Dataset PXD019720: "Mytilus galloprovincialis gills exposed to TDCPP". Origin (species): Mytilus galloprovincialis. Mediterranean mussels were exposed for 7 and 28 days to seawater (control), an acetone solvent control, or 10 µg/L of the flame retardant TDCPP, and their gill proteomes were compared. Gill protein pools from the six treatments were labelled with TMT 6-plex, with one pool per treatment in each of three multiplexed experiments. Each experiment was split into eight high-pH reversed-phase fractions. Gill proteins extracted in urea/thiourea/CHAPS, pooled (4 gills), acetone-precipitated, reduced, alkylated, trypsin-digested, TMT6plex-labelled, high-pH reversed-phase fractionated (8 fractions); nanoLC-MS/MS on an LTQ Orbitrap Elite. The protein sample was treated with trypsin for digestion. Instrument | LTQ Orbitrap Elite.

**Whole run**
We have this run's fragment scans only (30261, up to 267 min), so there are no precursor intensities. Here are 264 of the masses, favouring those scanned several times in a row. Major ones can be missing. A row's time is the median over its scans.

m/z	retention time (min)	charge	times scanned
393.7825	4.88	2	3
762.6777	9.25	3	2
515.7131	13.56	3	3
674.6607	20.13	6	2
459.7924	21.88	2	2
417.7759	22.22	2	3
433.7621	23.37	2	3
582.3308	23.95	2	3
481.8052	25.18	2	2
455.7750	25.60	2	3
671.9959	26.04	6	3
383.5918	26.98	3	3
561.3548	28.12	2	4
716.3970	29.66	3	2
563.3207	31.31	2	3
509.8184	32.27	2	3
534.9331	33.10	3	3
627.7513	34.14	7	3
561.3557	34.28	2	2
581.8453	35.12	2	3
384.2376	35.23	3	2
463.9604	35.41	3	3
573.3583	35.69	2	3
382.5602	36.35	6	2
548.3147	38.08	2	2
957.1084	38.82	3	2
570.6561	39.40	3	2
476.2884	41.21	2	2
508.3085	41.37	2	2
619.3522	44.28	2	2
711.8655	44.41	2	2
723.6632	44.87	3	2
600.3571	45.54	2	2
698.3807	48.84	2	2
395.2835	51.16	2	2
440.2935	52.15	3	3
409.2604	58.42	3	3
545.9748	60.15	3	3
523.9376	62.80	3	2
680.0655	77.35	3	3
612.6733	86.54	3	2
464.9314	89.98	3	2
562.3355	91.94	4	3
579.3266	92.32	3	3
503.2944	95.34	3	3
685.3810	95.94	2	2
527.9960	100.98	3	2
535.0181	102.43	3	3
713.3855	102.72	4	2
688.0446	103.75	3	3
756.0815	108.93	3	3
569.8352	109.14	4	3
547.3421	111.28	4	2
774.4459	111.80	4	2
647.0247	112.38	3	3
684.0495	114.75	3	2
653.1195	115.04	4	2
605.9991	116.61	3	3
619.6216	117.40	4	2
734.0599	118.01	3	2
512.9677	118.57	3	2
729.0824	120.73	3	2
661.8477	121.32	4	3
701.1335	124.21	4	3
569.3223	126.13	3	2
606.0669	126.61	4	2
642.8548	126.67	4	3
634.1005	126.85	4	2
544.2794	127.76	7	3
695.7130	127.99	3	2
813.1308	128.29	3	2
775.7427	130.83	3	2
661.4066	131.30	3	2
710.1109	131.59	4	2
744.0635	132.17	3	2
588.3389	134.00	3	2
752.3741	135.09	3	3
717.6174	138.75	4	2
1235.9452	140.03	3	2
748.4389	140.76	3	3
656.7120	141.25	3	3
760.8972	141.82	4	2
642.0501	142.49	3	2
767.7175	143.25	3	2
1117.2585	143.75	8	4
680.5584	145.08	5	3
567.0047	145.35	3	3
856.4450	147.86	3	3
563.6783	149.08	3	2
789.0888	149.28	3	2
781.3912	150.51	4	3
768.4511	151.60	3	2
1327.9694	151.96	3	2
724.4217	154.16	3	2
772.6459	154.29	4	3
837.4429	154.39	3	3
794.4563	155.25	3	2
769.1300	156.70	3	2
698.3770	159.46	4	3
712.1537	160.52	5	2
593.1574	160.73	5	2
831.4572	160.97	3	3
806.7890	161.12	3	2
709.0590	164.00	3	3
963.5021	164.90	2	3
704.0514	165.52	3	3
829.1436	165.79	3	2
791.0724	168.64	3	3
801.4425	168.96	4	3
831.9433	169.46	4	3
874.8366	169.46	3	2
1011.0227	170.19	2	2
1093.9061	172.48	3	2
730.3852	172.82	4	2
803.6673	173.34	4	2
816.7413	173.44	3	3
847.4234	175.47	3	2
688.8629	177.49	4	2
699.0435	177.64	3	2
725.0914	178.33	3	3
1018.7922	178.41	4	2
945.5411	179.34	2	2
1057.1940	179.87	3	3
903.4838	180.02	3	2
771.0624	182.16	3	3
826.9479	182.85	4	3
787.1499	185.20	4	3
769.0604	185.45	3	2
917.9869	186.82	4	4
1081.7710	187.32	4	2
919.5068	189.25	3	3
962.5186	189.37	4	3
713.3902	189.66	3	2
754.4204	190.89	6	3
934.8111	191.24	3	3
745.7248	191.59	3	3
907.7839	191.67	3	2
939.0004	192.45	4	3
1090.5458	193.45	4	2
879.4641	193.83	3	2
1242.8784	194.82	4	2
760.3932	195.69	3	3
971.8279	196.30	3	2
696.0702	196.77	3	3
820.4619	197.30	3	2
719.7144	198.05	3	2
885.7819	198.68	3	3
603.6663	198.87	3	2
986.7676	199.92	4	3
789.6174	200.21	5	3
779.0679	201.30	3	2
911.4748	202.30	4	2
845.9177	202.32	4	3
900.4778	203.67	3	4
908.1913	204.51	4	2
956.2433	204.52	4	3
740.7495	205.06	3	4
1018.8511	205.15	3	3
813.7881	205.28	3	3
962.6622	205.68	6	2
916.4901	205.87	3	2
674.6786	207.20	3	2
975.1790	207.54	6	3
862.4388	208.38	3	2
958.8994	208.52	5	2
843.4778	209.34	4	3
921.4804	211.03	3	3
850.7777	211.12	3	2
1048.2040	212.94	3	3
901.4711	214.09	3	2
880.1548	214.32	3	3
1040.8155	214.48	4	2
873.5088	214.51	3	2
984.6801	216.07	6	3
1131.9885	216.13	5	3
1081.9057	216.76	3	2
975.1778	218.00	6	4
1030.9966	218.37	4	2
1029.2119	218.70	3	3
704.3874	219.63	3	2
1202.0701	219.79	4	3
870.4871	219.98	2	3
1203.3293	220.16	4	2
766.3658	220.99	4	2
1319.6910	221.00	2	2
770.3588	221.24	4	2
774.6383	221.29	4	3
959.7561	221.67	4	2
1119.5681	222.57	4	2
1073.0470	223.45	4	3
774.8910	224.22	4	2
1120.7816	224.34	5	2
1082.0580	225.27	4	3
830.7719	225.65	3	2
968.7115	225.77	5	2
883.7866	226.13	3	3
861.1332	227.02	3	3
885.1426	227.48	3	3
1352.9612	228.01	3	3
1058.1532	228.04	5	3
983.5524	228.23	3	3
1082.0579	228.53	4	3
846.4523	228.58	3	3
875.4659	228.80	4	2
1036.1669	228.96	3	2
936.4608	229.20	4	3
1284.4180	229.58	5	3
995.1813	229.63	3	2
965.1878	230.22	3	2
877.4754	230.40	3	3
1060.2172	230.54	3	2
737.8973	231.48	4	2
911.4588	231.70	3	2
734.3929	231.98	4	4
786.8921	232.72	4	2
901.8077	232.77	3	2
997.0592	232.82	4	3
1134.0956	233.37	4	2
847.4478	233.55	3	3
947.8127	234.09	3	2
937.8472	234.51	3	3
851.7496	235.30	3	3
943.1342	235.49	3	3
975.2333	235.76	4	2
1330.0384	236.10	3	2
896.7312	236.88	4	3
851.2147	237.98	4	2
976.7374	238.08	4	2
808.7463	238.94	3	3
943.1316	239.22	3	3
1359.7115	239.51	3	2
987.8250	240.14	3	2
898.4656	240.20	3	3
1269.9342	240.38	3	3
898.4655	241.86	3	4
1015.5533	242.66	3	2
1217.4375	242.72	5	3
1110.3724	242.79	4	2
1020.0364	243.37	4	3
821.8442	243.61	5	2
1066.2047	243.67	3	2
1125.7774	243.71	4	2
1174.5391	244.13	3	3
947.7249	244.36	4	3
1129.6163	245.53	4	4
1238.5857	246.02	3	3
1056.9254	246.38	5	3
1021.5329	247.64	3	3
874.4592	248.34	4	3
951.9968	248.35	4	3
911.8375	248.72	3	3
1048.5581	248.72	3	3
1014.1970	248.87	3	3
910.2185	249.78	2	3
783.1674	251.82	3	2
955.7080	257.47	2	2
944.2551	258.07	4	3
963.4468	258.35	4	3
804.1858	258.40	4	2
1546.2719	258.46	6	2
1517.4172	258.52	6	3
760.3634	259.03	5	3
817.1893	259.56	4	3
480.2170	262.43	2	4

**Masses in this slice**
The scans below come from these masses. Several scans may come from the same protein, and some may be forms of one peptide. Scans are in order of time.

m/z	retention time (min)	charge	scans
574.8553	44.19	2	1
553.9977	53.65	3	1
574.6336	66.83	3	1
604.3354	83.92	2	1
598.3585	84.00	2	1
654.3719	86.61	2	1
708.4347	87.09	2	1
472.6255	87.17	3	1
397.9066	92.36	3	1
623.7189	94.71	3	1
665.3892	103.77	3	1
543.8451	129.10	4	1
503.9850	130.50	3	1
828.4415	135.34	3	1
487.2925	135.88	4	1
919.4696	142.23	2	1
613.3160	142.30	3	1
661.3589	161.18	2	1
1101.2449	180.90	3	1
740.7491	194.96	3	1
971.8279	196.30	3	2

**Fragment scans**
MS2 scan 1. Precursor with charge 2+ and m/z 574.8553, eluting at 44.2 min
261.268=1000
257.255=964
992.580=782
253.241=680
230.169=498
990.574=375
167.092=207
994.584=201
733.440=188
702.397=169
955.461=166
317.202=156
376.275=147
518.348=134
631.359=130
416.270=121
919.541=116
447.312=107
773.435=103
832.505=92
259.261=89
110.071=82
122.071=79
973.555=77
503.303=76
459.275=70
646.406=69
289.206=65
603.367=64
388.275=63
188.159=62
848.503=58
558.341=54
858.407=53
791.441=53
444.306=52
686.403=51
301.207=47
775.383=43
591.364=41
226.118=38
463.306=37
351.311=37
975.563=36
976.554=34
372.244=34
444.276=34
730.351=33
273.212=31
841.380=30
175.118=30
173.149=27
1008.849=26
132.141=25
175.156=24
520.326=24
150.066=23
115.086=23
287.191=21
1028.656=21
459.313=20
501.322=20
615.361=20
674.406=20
Likeliest peptide: (+229.16)-AASVQSK(+229.16) (prob. 70%)
Protein: ATP-binding cassette, subfamily F, member 3 (MGAL_10B037500, A0A8B6CGB8), if the peptide is right
Peak identities: 376.275 [y1], 463.306 [y2], 591.364 [y3], 848.503 [y6], 301.207 [b1], 372.244 [b2], 459.275 [b3], 558.341 [b4], 686.403 [b5], 773.435 [b6], 273.212 [a1], 230.169 [whole tag]

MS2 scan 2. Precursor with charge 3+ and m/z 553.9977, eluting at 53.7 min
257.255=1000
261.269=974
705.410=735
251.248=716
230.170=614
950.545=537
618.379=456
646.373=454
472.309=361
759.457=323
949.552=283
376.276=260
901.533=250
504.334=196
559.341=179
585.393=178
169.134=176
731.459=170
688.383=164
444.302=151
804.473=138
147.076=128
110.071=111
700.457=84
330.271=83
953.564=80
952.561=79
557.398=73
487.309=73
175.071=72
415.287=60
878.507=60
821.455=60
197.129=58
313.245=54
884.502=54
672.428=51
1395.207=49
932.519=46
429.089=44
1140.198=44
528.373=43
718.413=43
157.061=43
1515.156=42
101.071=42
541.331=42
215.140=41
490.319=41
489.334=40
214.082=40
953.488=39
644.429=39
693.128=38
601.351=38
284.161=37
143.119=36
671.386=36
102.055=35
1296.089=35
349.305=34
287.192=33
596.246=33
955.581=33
Likeliest peptide: SSGGK(+229.16)LPVSNQK(+229.16) (prob. 99%)
Protein: Uncharacterized protein (MGAL_10B020945, A0A8B6FME8)
Peak identities: 376.276 [y1], 504.334 [y2], 618.379 [y3], 705.410 [y4], 804.473 [y5], 901.533 [y6], 175.071 [b2], 646.373 [b5], 759.457 [b6], 955.581 [b8], 487.309 [y2-NH3], 601.351 [y3-NH3], 688.383 [y4-NH3], 884.502 [y6-NH3], 157.061 [b2-H2O], 214.082 [b3-H2O], 147.076 [a2], 731.459 [a6], 284.161 [PVS internal], 472.309 [GGK(+229.16) internal], 528.373 [GK(+229.16)L internal], 559.341 [SGGK(+229.16) internal], 585.393 [GGK(+229.16)L internal], 101.071 [Imm-Q], 230.170 [whole tag]

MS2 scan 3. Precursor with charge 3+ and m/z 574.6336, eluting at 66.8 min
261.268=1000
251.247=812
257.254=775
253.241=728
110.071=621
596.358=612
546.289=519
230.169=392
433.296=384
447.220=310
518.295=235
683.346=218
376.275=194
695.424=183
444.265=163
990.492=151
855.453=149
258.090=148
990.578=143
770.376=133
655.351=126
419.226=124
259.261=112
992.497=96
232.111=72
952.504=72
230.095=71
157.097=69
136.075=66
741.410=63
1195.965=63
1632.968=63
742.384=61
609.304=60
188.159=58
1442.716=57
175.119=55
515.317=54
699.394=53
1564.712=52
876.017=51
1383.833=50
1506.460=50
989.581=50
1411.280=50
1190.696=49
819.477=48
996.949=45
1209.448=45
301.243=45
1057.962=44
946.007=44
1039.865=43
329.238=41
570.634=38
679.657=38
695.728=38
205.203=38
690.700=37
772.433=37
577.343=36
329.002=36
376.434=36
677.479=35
Likeliest peptide: (+229.16)-GC(+57.02)VHSPC(+57.02)VYGK(+229.16) (prob. 99%)
Protein: Metalloendopeptidase (MGAL_10B067281, A0A8B6BG18)
Peak identities: 376.275 [y1], 433.296 [y2], 596.358 [y3], 695.424 [y4], 855.453 [y5], 952.504 [y6], 447.220 [b2], 546.289 [b3], 683.346 [b4], 770.376 [b5], 419.226 [a2], 518.295 [a3], 655.351 [a4], 742.384 [a5], 110.071 [Imm-H], 136.075 [Imm-Y], 230.169 [whole tag]

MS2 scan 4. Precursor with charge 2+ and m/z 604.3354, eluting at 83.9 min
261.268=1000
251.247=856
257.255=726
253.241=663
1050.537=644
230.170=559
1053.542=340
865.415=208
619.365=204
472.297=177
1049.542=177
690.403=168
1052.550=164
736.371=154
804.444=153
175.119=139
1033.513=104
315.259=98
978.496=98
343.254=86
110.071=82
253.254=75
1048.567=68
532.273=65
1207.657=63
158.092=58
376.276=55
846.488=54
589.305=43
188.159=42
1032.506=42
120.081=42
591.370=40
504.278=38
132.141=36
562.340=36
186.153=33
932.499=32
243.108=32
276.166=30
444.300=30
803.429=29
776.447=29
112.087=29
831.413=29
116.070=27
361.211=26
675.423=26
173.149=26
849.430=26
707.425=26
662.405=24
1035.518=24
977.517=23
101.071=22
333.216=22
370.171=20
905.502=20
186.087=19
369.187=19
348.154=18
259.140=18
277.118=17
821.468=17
Likeliest peptide: (+229.16)-IEFANQTR (prob. 99%)
Protein: Heterogeneous nuclear ribonucleoprotein L (MGAL_10B087621, A0A8B6DVD9)
Peak identities: 175.119 [y1], 276.166 [y2], 589.305 [y5], 736.371 [y6], 865.415 [y7], 343.254 [b1], 472.297 [b2], 619.365 [b3], 690.403 [b4], 804.444 [b5], 932.499 [b6], 158.092 [y1-NH3], 259.140 [y2-NH3], 315.259 [a1], 444.300 [a2], 591.370 [a3], 662.405 [a4], 776.447 [a5], 1207.657 [prec], 348.154 [EFA internal], 101.071 [Imm-Q], 112.087 [Imm-R-NH3], 120.081 [Imm-F], 230.170 [whole tag]
Likely interfering peptide: (+229.16)-MGNLGEK(+229.16) (2+, m/z 603.85): 376.276 [y1], 532.273 [b3], 562.340 [y3], 675.423 [y4], 846.488 [y6]

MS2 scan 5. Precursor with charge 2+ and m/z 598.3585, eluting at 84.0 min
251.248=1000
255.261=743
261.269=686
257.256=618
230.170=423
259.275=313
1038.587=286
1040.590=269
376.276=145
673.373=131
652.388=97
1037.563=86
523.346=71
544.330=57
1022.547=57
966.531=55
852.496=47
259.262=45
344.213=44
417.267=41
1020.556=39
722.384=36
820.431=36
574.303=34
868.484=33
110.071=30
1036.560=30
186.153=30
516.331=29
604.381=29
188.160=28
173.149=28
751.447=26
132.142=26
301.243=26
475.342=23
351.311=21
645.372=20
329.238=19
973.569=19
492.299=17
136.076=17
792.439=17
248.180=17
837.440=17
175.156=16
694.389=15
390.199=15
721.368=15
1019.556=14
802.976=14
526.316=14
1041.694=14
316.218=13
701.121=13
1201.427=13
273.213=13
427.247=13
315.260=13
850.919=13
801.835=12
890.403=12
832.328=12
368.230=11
Likeliest peptide: (+229.16)-GGTVEFK(+229.16) (prob. 75%)
Protein: Uncharacterized protein (MGAL_10B015895, A0A8B6H2C9), if the peptide is right
Peak identities: 376.276 [y1], 523.346 [y2], 652.388 [y3], 751.447 [y4], 852.496 [y5], 344.213 [b2], 544.330 [b4], 673.373 [b5], 820.431 [b6], 427.247 [b3-H2O], 526.316 [b4-H2O], 316.218 [a2], 417.267 [a3], 516.331 [a4], 230.170 [whole tag]

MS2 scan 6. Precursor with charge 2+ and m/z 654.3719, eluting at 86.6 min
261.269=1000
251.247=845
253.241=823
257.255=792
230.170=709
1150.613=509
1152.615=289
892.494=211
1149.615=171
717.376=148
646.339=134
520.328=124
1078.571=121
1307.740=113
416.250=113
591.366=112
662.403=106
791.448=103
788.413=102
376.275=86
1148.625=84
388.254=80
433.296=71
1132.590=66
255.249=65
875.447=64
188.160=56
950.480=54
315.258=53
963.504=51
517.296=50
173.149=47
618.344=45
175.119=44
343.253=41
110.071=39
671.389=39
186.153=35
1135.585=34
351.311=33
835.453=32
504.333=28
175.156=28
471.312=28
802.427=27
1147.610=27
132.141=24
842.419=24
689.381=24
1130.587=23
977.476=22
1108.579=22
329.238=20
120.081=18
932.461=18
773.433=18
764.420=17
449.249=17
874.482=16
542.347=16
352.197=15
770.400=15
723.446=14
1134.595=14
Likeliest peptide: (+229.16)-WTEAASGK(+229.16) (prob. 99%)
Protein: Succinate-semialdehyde dehydrogenase (MGAL_10B030456, A0A8B6FPV6)
Peak identities: 376.275 [y1], 433.296 [y2], 520.328 [y3], 591.366 [y4], 662.403 [y5], 791.448 [y6], 892.494 [y7], 416.250 [b1], 517.296 [b2], 646.339 [b3], 717.376 [b4], 788.413 [b5], 875.447 [b6], 932.461 [b7], 773.433 [y6-H2O], 874.482 [y7-H2O], 770.400 [b5-H2O], 388.254 [a1], 618.344 [a3], 689.381 [a4], 1307.740 [prec], 230.170 [whole tag]

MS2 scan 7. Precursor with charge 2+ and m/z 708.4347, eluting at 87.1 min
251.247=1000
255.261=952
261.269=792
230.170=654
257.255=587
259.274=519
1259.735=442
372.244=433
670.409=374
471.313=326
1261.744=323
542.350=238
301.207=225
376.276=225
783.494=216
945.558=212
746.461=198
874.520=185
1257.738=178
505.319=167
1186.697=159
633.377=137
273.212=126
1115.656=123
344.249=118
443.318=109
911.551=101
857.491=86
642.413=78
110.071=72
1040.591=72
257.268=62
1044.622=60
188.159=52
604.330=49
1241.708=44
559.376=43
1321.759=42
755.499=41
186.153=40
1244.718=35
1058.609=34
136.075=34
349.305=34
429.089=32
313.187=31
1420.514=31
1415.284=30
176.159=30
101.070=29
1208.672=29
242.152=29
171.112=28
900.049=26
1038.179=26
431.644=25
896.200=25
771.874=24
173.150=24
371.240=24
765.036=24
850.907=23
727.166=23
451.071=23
Likeliest peptide: (+229.16)-AAVAQLQEK(+229.16) (prob. 99%)
Protein: carbonyl reductase (NADPH) (MGAL_10B068250, A0A8B6EIZ8)
Peak identities: 376.276 [y1], 505.319 [y2], 633.377 [y3], 746.461 [y4], 874.520 [y5], 945.558 [y6], 1044.622 [y7], 1115.656 [y8], 301.207 [b1], 372.244 [b2], 471.313 [b3], 542.350 [b4], 670.409 [b5], 783.494 [b6], 911.551 [b7], 1040.591 [b8], 857.491 [y5-NH3], 273.212 [a1], 344.249 [a2], 443.318 [a3], 642.413 [a5], 755.499 [a6], 242.152 [AVA internal], 313.187 [AQL internal], 101.070 [Imm-Q], 230.170 [whole tag]

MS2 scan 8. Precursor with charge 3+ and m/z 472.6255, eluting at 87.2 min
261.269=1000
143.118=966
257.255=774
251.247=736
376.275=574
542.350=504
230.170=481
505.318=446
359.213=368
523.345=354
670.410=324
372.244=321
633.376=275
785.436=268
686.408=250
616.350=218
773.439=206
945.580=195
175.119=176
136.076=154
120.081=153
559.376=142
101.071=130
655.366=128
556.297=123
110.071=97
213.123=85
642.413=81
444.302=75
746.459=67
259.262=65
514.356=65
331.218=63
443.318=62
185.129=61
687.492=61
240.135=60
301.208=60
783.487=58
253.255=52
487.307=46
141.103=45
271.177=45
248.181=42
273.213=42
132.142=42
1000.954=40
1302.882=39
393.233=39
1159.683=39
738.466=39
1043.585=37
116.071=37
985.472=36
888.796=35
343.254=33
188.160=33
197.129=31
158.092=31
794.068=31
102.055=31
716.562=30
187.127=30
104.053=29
The same neutral mass as scan 7, in a different charge state and at about the same time. Shared peaks include that scan's b2, b4, b5, b6, y1, y2, y3 and y4.
Likeliest peptide: (+229.16)-AAVAQLQEK(+229.16) (prob. 99%)
Protein: carbonyl reductase (NADPH) (MGAL_10B068250, A0A8B6EIZ8)
Peak identities: 376.275 [y1], 505.318 [y2], 633.376 [y3], 746.459 [y4], 301.208 [b1], 372.244 [b2], 542.350 [b4], 670.410 [b5], 783.487 [b6], 487.307 [y2-H2O], 616.350 [y3-NH3], 273.213 [a1], 443.318 [a3], 514.356 [a4], 642.413 [a5], 101.071 [Imm-Q], 102.055 [Imm-E], 230.170 [whole tag]

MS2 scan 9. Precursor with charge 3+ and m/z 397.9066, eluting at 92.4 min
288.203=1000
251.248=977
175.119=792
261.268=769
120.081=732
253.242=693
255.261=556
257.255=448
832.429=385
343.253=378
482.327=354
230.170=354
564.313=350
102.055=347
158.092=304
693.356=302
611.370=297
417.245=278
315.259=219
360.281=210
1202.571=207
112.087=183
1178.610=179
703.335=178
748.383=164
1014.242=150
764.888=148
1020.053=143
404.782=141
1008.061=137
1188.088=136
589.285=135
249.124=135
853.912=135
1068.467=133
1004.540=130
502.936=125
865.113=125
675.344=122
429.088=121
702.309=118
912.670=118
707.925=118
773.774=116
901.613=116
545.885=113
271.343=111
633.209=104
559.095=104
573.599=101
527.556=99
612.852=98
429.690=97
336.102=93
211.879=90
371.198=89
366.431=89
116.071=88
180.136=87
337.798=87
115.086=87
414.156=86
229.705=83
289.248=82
Likeliest peptide: (+229.16)-LREFELR (prob. 98%)
Protein: Dynein heavy chain, axonemal (MGAL_10B017921, A0A8B6F8K2)
Peak identities: 175.119 [y1], 288.203 [y2], 417.245 [y3], 564.313 [y4], 693.356 [y5], 343.253 [b1], 158.092 [y1-NH3], 675.344 [y5-H2O], 832.429 [y6-NH3], 482.327 [b2-NH3], 611.370 [b3-NH3], 315.259 [a1], 102.055 [Imm-E], 112.087 [Imm-R-NH3], 120.081 [Imm-F], 230.170 [whole tag]

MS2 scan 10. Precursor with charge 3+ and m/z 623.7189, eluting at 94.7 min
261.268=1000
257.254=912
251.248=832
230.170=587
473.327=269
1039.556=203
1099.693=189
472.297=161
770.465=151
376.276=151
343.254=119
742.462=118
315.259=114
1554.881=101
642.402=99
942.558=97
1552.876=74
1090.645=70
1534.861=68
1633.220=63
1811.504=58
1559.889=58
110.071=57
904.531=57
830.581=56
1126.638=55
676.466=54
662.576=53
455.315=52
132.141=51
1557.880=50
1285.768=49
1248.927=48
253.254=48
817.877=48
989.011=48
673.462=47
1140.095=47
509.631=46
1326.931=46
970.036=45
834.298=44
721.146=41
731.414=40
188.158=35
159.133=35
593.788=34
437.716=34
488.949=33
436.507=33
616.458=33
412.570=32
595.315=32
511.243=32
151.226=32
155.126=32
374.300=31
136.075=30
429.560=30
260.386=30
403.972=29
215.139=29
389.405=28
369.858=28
Likeliest peptide: (+229.16)-IEIGQPGDK(+229.16)PK(+229.16) (prob. 99%)
Protein: STE20-like kinase (MGAL_10B065022, A0A8B6CCH4)
Peak identities: 376.276 [y1], 473.327 [y2], 830.581 [y3], 1099.693 [y6], 343.254 [b1], 472.297 [b2], 642.402 [b4], 770.465 [b5], 1039.556 [b8], 455.315 [y2-H2O], 315.259 [a1], 742.462 [a5], 230.170 [whole tag]

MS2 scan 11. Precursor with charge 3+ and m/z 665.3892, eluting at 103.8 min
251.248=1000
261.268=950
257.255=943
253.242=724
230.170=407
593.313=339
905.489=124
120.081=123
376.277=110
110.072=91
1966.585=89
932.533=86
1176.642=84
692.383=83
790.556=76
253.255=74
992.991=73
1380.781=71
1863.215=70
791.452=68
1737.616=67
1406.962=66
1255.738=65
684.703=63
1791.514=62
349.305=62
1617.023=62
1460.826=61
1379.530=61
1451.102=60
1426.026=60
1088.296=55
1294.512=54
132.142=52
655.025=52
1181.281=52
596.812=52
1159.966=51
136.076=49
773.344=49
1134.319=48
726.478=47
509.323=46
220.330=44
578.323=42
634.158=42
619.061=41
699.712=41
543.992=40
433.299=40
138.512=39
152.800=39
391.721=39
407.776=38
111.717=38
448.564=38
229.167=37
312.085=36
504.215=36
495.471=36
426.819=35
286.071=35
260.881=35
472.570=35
Likeliest peptide: (+229.16)-TFDVVNPSN(+0.98)GK(+229.16)K(+229.16) (prob. 55%)
Protein: Succinate-semialdehyde dehydrogenase (MGAL_10B030456, A0A8B6FPV6), if the peptide is right
Peak identities: 376.277 [y1], 790.556 [y3], 593.313 [b3], 692.383 [b4], 791.452 [b5], 905.489 [b6], 120.081 [Imm-F], 230.170 [whole tag]

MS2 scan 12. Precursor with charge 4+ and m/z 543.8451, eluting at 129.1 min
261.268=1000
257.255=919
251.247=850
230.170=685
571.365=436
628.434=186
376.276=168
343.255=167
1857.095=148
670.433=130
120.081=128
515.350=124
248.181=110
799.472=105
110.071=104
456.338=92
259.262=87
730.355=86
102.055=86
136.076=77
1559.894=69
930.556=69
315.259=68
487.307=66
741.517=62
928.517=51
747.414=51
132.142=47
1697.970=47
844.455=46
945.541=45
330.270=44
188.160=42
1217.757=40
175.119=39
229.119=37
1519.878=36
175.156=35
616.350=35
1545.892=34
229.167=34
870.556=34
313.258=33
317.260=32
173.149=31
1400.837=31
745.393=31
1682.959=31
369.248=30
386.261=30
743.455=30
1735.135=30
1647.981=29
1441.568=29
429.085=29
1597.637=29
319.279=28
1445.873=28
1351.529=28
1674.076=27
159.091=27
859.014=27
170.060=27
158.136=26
Likeliest peptide: (+229.16)-LIDVEEK(+229.16)EILRK(+229.16) (prob. 99%)
Protein: Flotillin (MGAL_10B055719, A0A8B6CV11)
Peak identities: 376.276 [y1], 859.014 [y10++], 343.255 [b1], 456.338 [b2], 571.365 [b3], 670.433 [b4], 799.472 [b5], 928.517 [b6], 515.350 [y2-NH3], 628.434 [y3-NH3], 741.517 [y4-NH3], 870.556 [y5-NH3], 743.455 [y8-NH3++], 315.259 [a1], 616.350 [EEK(+229.16) internal], 745.393 [EEK(+229.16)E internal], 102.055 [Imm-E], 230.170 [whole tag]

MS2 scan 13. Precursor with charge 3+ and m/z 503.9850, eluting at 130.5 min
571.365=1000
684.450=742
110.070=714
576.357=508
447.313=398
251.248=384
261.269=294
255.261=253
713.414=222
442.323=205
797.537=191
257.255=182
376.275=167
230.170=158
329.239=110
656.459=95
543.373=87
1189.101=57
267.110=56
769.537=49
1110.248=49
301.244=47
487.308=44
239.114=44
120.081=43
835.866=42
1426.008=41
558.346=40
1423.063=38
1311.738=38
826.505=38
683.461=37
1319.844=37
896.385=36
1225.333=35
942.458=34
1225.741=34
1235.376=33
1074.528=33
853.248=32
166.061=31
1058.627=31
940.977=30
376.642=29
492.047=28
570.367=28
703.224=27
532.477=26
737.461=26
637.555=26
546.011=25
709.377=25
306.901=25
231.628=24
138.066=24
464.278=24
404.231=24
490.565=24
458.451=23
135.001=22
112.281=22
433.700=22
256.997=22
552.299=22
Likeliest peptide: (+229.16)-VLELIHEAK(+229.16) (prob. 99%)
Protein: Dynein heavy chain, axonemal (MGAL_10B017921, A0A8B6F8K2)
Peak identities: 376.275 [y1], 447.313 [y2], 576.357 [y3], 713.414 [y4], 826.505 [y5], 329.239 [b1], 442.323 [b2], 571.365 [b3], 684.450 [b4], 797.537 [b5], 558.346 [y3-H2O], 301.244 [a1], 543.373 [a3], 656.459 [a4], 769.537 [a5], 239.114 [HE-CO internal], 267.110 [HE internal], 110.070 [Imm-H], 230.170 [whole tag]

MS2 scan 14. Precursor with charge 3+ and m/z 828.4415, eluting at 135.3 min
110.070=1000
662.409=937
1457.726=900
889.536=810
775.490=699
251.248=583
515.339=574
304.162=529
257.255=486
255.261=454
Likeliest peptide: (+229.16)-ATLFINHPNTGEILVNTDER (prob. 90%)
Protein: Dynein heavy chain, axonemal (MGAL_10B017921, A0A8B6F8K2)
Peak identities: 304.162 [y2], 1457.726 [y13], 515.339 [b3], 662.409 [b4], 775.490 [b5], 889.536 [b6], 110.070 [Imm-H]

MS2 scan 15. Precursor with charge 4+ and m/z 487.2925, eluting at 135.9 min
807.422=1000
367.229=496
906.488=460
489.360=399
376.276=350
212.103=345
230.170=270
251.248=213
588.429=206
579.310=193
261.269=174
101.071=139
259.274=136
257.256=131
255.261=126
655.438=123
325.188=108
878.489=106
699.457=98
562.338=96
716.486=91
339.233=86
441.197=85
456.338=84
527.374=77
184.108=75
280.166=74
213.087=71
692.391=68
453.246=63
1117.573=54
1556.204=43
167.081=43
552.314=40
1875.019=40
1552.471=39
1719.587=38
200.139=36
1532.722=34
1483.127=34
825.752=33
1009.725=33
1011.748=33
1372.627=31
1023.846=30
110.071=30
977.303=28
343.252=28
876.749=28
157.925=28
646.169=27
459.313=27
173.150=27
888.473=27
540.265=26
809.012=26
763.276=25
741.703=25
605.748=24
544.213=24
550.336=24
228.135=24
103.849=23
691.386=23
Likeliest peptide: (+229.16)-HPDIDVPNLQVIK(+229.16) (prob. 99%)
Protein: Small subunit ribosomal protein S10e (MGAL_10B009147, A0A8B6F519)
Peak identities: 376.276 [y1], 489.360 [y2], 588.429 [y3], 716.486 [y4], 367.229 [b1], 579.310 [b3], 692.391 [b4], 807.422 [b5], 906.488 [b6], 699.457 [y4-NH3], 888.473 [b6-H2O], 339.233 [a1], 878.489 [a6], 184.108 [PN-CO internal], 200.139 [NL-CO internal], 212.103 [PN internal], 213.087 [PD internal], 228.135 [NL internal], 325.188 [PNL internal], 441.197 [PDID internal], 453.246 [PNLQ internal], 540.265 [PDIDV internal], 552.314 [PNLQV internal], 101.071 [Imm-Q], 110.071 [Imm-H], 230.170 [whole tag]

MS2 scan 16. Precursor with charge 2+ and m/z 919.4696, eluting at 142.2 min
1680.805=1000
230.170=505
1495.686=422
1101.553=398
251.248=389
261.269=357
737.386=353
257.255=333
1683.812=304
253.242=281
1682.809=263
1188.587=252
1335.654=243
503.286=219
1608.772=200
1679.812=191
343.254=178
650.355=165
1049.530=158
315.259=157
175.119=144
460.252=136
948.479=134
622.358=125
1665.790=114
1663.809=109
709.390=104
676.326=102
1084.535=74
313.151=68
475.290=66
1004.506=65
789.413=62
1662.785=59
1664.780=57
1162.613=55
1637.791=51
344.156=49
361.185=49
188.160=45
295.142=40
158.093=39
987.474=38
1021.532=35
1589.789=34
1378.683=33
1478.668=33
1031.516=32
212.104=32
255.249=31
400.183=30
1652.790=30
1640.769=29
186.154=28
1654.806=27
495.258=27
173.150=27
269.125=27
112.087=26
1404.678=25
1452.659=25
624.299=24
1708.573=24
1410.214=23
Likeliest peptide: (+229.16)-LC(+57.02)FSPNTISEVGER (prob. 99%)
Protein: Heterogeneous nuclear ribonucleoprotein L (MGAL_10B087621, A0A8B6DVD9)
Peak identities: 175.119 [y1], 361.185 [y3], 460.252 [y4], 676.326 [y6], 789.413 [y7], 1004.506 [y9], 1101.553 [y10], 1188.587 [y11], 1335.654 [y12], 1495.686 [y13], 343.254 [b1], 503.286 [b2], 650.355 [b3], 737.386 [b4], 948.479 [b6], 1049.530 [b7], 1162.613 [b8], 1378.683 [b10], 1663.809 [b13], 158.093 [y1-NH3], 344.156 [y3-NH3], 987.474 [y9-NH3], 1084.535 [y10-NH3], 1478.668 [y13-NH3], 1031.516 [b7-H2O], 315.259 [a1], 475.290 [a2], 622.358 [a3], 709.390 [a4], 1021.532 [a7], 212.104 [PN internal], 295.142 [PNT-H2O internal], 313.151 [PNT internal], 400.183 [SPNT internal], 112.087 [Imm-R-NH3], 230.170 [whole tag]

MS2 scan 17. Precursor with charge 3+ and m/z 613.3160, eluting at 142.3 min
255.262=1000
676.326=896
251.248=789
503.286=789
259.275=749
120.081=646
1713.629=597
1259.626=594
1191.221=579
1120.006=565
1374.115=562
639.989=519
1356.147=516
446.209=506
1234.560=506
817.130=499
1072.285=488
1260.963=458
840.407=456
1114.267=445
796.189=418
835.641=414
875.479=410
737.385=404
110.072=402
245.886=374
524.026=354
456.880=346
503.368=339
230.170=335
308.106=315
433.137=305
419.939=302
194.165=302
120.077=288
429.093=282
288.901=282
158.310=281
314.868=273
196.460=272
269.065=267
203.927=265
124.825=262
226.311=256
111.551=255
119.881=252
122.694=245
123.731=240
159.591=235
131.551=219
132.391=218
Same neutral mass as scan 16, in a different charge state and at about the same time. The peaks in common include that scan's b2, b4 and y6.
Likeliest peptide: (+229.16)-LC(+57.02)FSPNTISEVGER (prob. 60%)
Protein: Heterogeneous nuclear ribonucleoprotein L (MGAL_10B087621, A0A8B6DVD9), if the peptide is right
Peak identities: 676.326 [y6], 503.286 [b2], 737.385 [b4], 120.081 [Imm-F], 230.170 [whole tag]

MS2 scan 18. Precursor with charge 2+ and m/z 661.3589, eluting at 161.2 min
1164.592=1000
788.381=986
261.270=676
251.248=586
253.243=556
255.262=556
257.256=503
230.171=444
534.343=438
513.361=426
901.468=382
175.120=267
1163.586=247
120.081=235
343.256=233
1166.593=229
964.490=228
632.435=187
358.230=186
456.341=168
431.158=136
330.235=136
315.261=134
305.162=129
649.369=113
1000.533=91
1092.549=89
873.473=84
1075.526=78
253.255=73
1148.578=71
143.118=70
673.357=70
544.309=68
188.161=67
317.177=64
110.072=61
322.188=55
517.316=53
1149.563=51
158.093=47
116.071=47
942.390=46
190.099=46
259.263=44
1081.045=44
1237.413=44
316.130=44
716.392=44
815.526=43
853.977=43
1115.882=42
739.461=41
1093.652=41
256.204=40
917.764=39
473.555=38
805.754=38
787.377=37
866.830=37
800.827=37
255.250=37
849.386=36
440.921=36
Likeliest peptide: (+229.16)-QWEDLVFR (prob. 99%)
Protein: STE20-like kinase (MGAL_10B065022, A0A8B6CCH4)
Peak identities: 175.120 [y1], 322.188 [y2], 534.343 [y4], 649.369 [y5], 964.490 [y7], 358.230 [b1], 544.309 [b2], 673.357 [b3], 788.381 [b4], 901.468 [b5], 1000.533 [b6], 158.093 [y1-NH3], 305.162 [y2-NH3], 517.316 [y4-NH3], 330.235 [a1], 873.473 [a5], 431.158 [WED internal], 120.081 [Imm-F], 230.171 [whole tag]

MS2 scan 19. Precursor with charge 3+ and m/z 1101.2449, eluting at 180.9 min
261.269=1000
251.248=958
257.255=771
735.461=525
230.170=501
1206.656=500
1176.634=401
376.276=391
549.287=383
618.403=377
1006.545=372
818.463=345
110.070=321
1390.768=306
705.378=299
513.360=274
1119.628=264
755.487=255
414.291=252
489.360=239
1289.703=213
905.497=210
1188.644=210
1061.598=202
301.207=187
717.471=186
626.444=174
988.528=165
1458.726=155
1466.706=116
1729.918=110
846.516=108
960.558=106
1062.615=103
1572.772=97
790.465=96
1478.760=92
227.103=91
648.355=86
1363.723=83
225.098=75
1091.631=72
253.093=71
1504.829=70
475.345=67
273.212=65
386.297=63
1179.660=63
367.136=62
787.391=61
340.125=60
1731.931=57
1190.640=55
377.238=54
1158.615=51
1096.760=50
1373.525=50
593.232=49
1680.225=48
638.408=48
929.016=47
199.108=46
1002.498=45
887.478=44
Likeliest peptide: (+229.16)-FGDVGLSTLSHDNPEITLDTNEVEIK(+229.16) (prob. 99%)
Protein: KY-like immunoglobulin-like domain-containing protein (MGAL_10B048106, A0A8B6CNV4)
Peak identities: 376.276 [y1], 489.360 [y2], 618.403 [y3], 717.471 [y4], 846.516 [y5], 960.558 [y6], 1061.598 [y7], 1176.634 [y8], 1289.703 [y9], 1390.768 [y10], 377.238 [b1], 549.287 [b3], 648.355 [b4], 705.378 [b5], 818.463 [b6], 905.497 [b7], 1006.545 [b8], 1119.628 [b9], 1206.656 [b10], 1572.772 [b13], 1158.615 [y8-H2O], 887.478 [b7-H2O], 988.528 [b8-H2O], 1188.644 [b10-H2O], 790.465 [a6], 1091.631 [a9], 199.108 [PE-CO internal], 225.098 [SH internal], 227.103 [PE internal], 253.093 [HD internal], 340.125 [SHD internal], 367.136 [HDN internal], 110.070 [Imm-H], 230.170 [whole tag]

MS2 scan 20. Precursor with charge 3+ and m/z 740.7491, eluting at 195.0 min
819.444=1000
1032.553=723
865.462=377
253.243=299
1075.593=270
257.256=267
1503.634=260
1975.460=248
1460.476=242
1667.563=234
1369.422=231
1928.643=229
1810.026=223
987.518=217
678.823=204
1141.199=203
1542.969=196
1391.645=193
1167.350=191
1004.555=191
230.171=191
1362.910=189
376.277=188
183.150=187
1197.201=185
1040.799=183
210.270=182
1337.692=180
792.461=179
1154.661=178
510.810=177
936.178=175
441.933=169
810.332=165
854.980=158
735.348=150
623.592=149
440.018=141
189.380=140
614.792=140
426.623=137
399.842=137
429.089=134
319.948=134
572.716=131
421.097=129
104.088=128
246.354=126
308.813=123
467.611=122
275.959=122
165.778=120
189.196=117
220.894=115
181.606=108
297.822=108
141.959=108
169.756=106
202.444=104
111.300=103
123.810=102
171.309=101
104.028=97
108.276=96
Likeliest peptide: (+229.16)-VFIDDVNLPLPDNYK(+229.16) (prob. 90%)
Protein: Dynein heavy chain, axonemal (MGAL_10B017921, A0A8B6F8K2)
Peak identities: 376.277 [y1], 865.462 [y5], 1075.593 [y7], 819.444 [b5], 1032.553 [b7], 1004.555 [a7], 230.171 [whole tag]

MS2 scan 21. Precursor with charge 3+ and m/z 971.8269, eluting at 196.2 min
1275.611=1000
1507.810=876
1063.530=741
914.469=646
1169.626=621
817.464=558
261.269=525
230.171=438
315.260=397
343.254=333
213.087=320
Likeliest peptide: (+229.16)-IPTFEMDPDMPLQAALVHTAETTR (prob. 90%)
Protein: Dynein axonemal heavy chain (AM593_03201, A0A409V6A4)
Peak identities: 914.469 [y8], 1169.626 [y11], 1507.810 [y14], 343.254 [b1], 817.464 [b5], 1063.530 [b7], 1275.611 [b9], 315.260 [a1], 213.087 [DP internal], 230.171 [whole tag]

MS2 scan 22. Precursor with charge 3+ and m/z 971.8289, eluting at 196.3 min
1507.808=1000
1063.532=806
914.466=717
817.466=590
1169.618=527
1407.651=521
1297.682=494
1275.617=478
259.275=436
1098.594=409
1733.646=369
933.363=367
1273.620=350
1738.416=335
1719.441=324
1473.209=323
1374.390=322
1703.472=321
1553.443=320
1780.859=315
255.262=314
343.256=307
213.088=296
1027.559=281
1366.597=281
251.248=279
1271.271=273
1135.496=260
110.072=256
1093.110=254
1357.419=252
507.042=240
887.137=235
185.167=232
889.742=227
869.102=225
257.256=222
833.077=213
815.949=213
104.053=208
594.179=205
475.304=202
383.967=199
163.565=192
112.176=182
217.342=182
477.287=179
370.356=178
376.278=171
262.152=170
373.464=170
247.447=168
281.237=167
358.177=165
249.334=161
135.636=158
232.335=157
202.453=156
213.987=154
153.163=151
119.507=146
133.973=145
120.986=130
The same precursor as scan 21 and at about the same time. Recurring here: that scan's b1, b5, b7, b9, y8, y11 and y14.
Likeliest peptide: (+229.16)-IPTFEMDPDMPLQAALVHTAETTR (prob. 90%)
Protein: Dynein axonemal heavy chain (AM593_03201, A0A409V6A4)
Peak identities: 914.466 [y8], 1027.559 [y9], 1098.594 [y10], 1169.618 [y11], 1297.682 [y12], 1507.808 [y14], 343.256 [b1], 817.466 [b5], 1063.532 [b7], 1275.617 [b9], 104.053 [Imm-M], 110.072 [Imm-H]

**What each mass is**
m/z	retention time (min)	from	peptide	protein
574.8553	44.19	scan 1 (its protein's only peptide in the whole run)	(+229.16)-AASVQSK(+229.16) (uncertain)	ATP-binding cassette, subfamily F, member 3 (A0A8B6CGB8), if the peptide is right (rests on one peptide)
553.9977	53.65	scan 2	SSGGK(+229.16)LPVSNQK(+229.16)	Uncharacterized protein (A0A8B6FME8)
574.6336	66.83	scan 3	(+229.16)-GC(+57.02)VHSPC(+57.02)VYGK(+229.16)	Metalloendopeptidase (A0A8B6BG18)
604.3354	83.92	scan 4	(+229.16)-IEFANQTR	Heterogeneous nuclear ribonucleoprotein L (A0A8B6DVD9)
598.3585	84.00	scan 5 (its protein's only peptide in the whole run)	(+229.16)-GGTVEFK(+229.16) (uncertain)	Uncharacterized protein (A0A8B6H2C9), if the peptide is right (rests on one peptide)
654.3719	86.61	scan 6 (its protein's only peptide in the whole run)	(+229.16)-WTEAASGK(+229.16)	Succinate-semialdehyde dehydrogenase (A0A8B6FPV6) (rests on one peptide)
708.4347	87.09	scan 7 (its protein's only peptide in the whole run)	(+229.16)-AAVAQLQEK(+229.16)	carbonyl reductase (NADPH) (A0A8B6EIZ8) (rests on one peptide)
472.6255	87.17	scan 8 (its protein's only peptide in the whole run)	(+229.16)-AAVAQLQEK(+229.16)	carbonyl reductase (NADPH) (A0A8B6EIZ8) (rests on one peptide)
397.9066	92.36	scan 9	(+229.16)-LREFELR	Dynein heavy chain, axonemal (A0A8B6F8K2)
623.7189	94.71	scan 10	(+229.16)-IEIGQPGDK(+229.16)PK(+229.16)	STE20-like kinase (A0A8B6CCH4)
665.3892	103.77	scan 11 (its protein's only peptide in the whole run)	(+229.16)-TFDVVNPSN(+0.98)GK(+229.16)K(+229.16) (uncertain)	Succinate-semialdehyde dehydrogenase (A0A8B6FPV6), if the peptide is right (rests on one peptide)
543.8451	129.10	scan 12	(+229.16)-LIDVEEK(+229.16)EILRK(+229.16)	Flotillin (A0A8B6CV11)
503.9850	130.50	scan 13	(+229.16)-VLELIHEAK(+229.16)	Dynein heavy chain, axonemal (A0A8B6F8K2)
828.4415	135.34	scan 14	(+229.16)-ATLFINHPNTGEILVNTDER	Dynein heavy chain, axonemal (A0A8B6F8K2)
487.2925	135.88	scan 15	(+229.16)-HPDIDVPNLQVIK(+229.16)	Small subunit ribosomal protein S10e (A0A8B6F519)
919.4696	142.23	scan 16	(+229.16)-LC(+57.02)FSPNTISEVGER	Heterogeneous nuclear ribonucleoprotein L (A0A8B6DVD9)
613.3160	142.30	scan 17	(+229.16)-LC(+57.02)FSPNTISEVGER (uncertain)	Heterogeneous nuclear ribonucleoprotein L (A0A8B6DVD9), if the peptide is right
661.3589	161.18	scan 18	(+229.16)-QWEDLVFR	STE20-like kinase (A0A8B6CCH4)
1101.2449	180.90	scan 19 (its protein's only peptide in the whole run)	(+229.16)-FGDVGLSTLSHDNPEITLDTNEVEIK(+229.16)	KY-like immunoglobulin-like domain-containing protein (A0A8B6CNV4) (rests on one peptide)
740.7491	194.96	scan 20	(+229.16)-VFIDDVNLPLPDNYK(+229.16)	Dynein heavy chain, axonemal (A0A8B6F8K2)
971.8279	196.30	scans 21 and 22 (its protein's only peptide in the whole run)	(+229.16)-IPTFEMDPDMPLQAALVHTAETTR	Dynein axonemal heavy chain (A0A409V6A4) (rests on one peptide)

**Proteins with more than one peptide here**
- Scans 4 and 16: 2 peptides of Heterogeneous nuclear ribonucleoprotein L (MGAL_10B087621, A0A8B6DVD9). These scans cover residues 197-204 and 595-608 of its 628 residues. Scan 17 may belong here too.
- Scans 9, 13, 14 and 20: 4 peptides of Dynein heavy chain, axonemal (MGAL_10B017921, A0A8B6F8K2). These scans cover residues 873-901, 1433-1439 and 3014-3028 of its 3166 residues.
- Scans 10 and 18: 2 peptides of STE20-like kinase (MGAL_10B065022, A0A8B6CCH4). These scans cover residues 637-647 and 1159-1166 of its 1271 residues.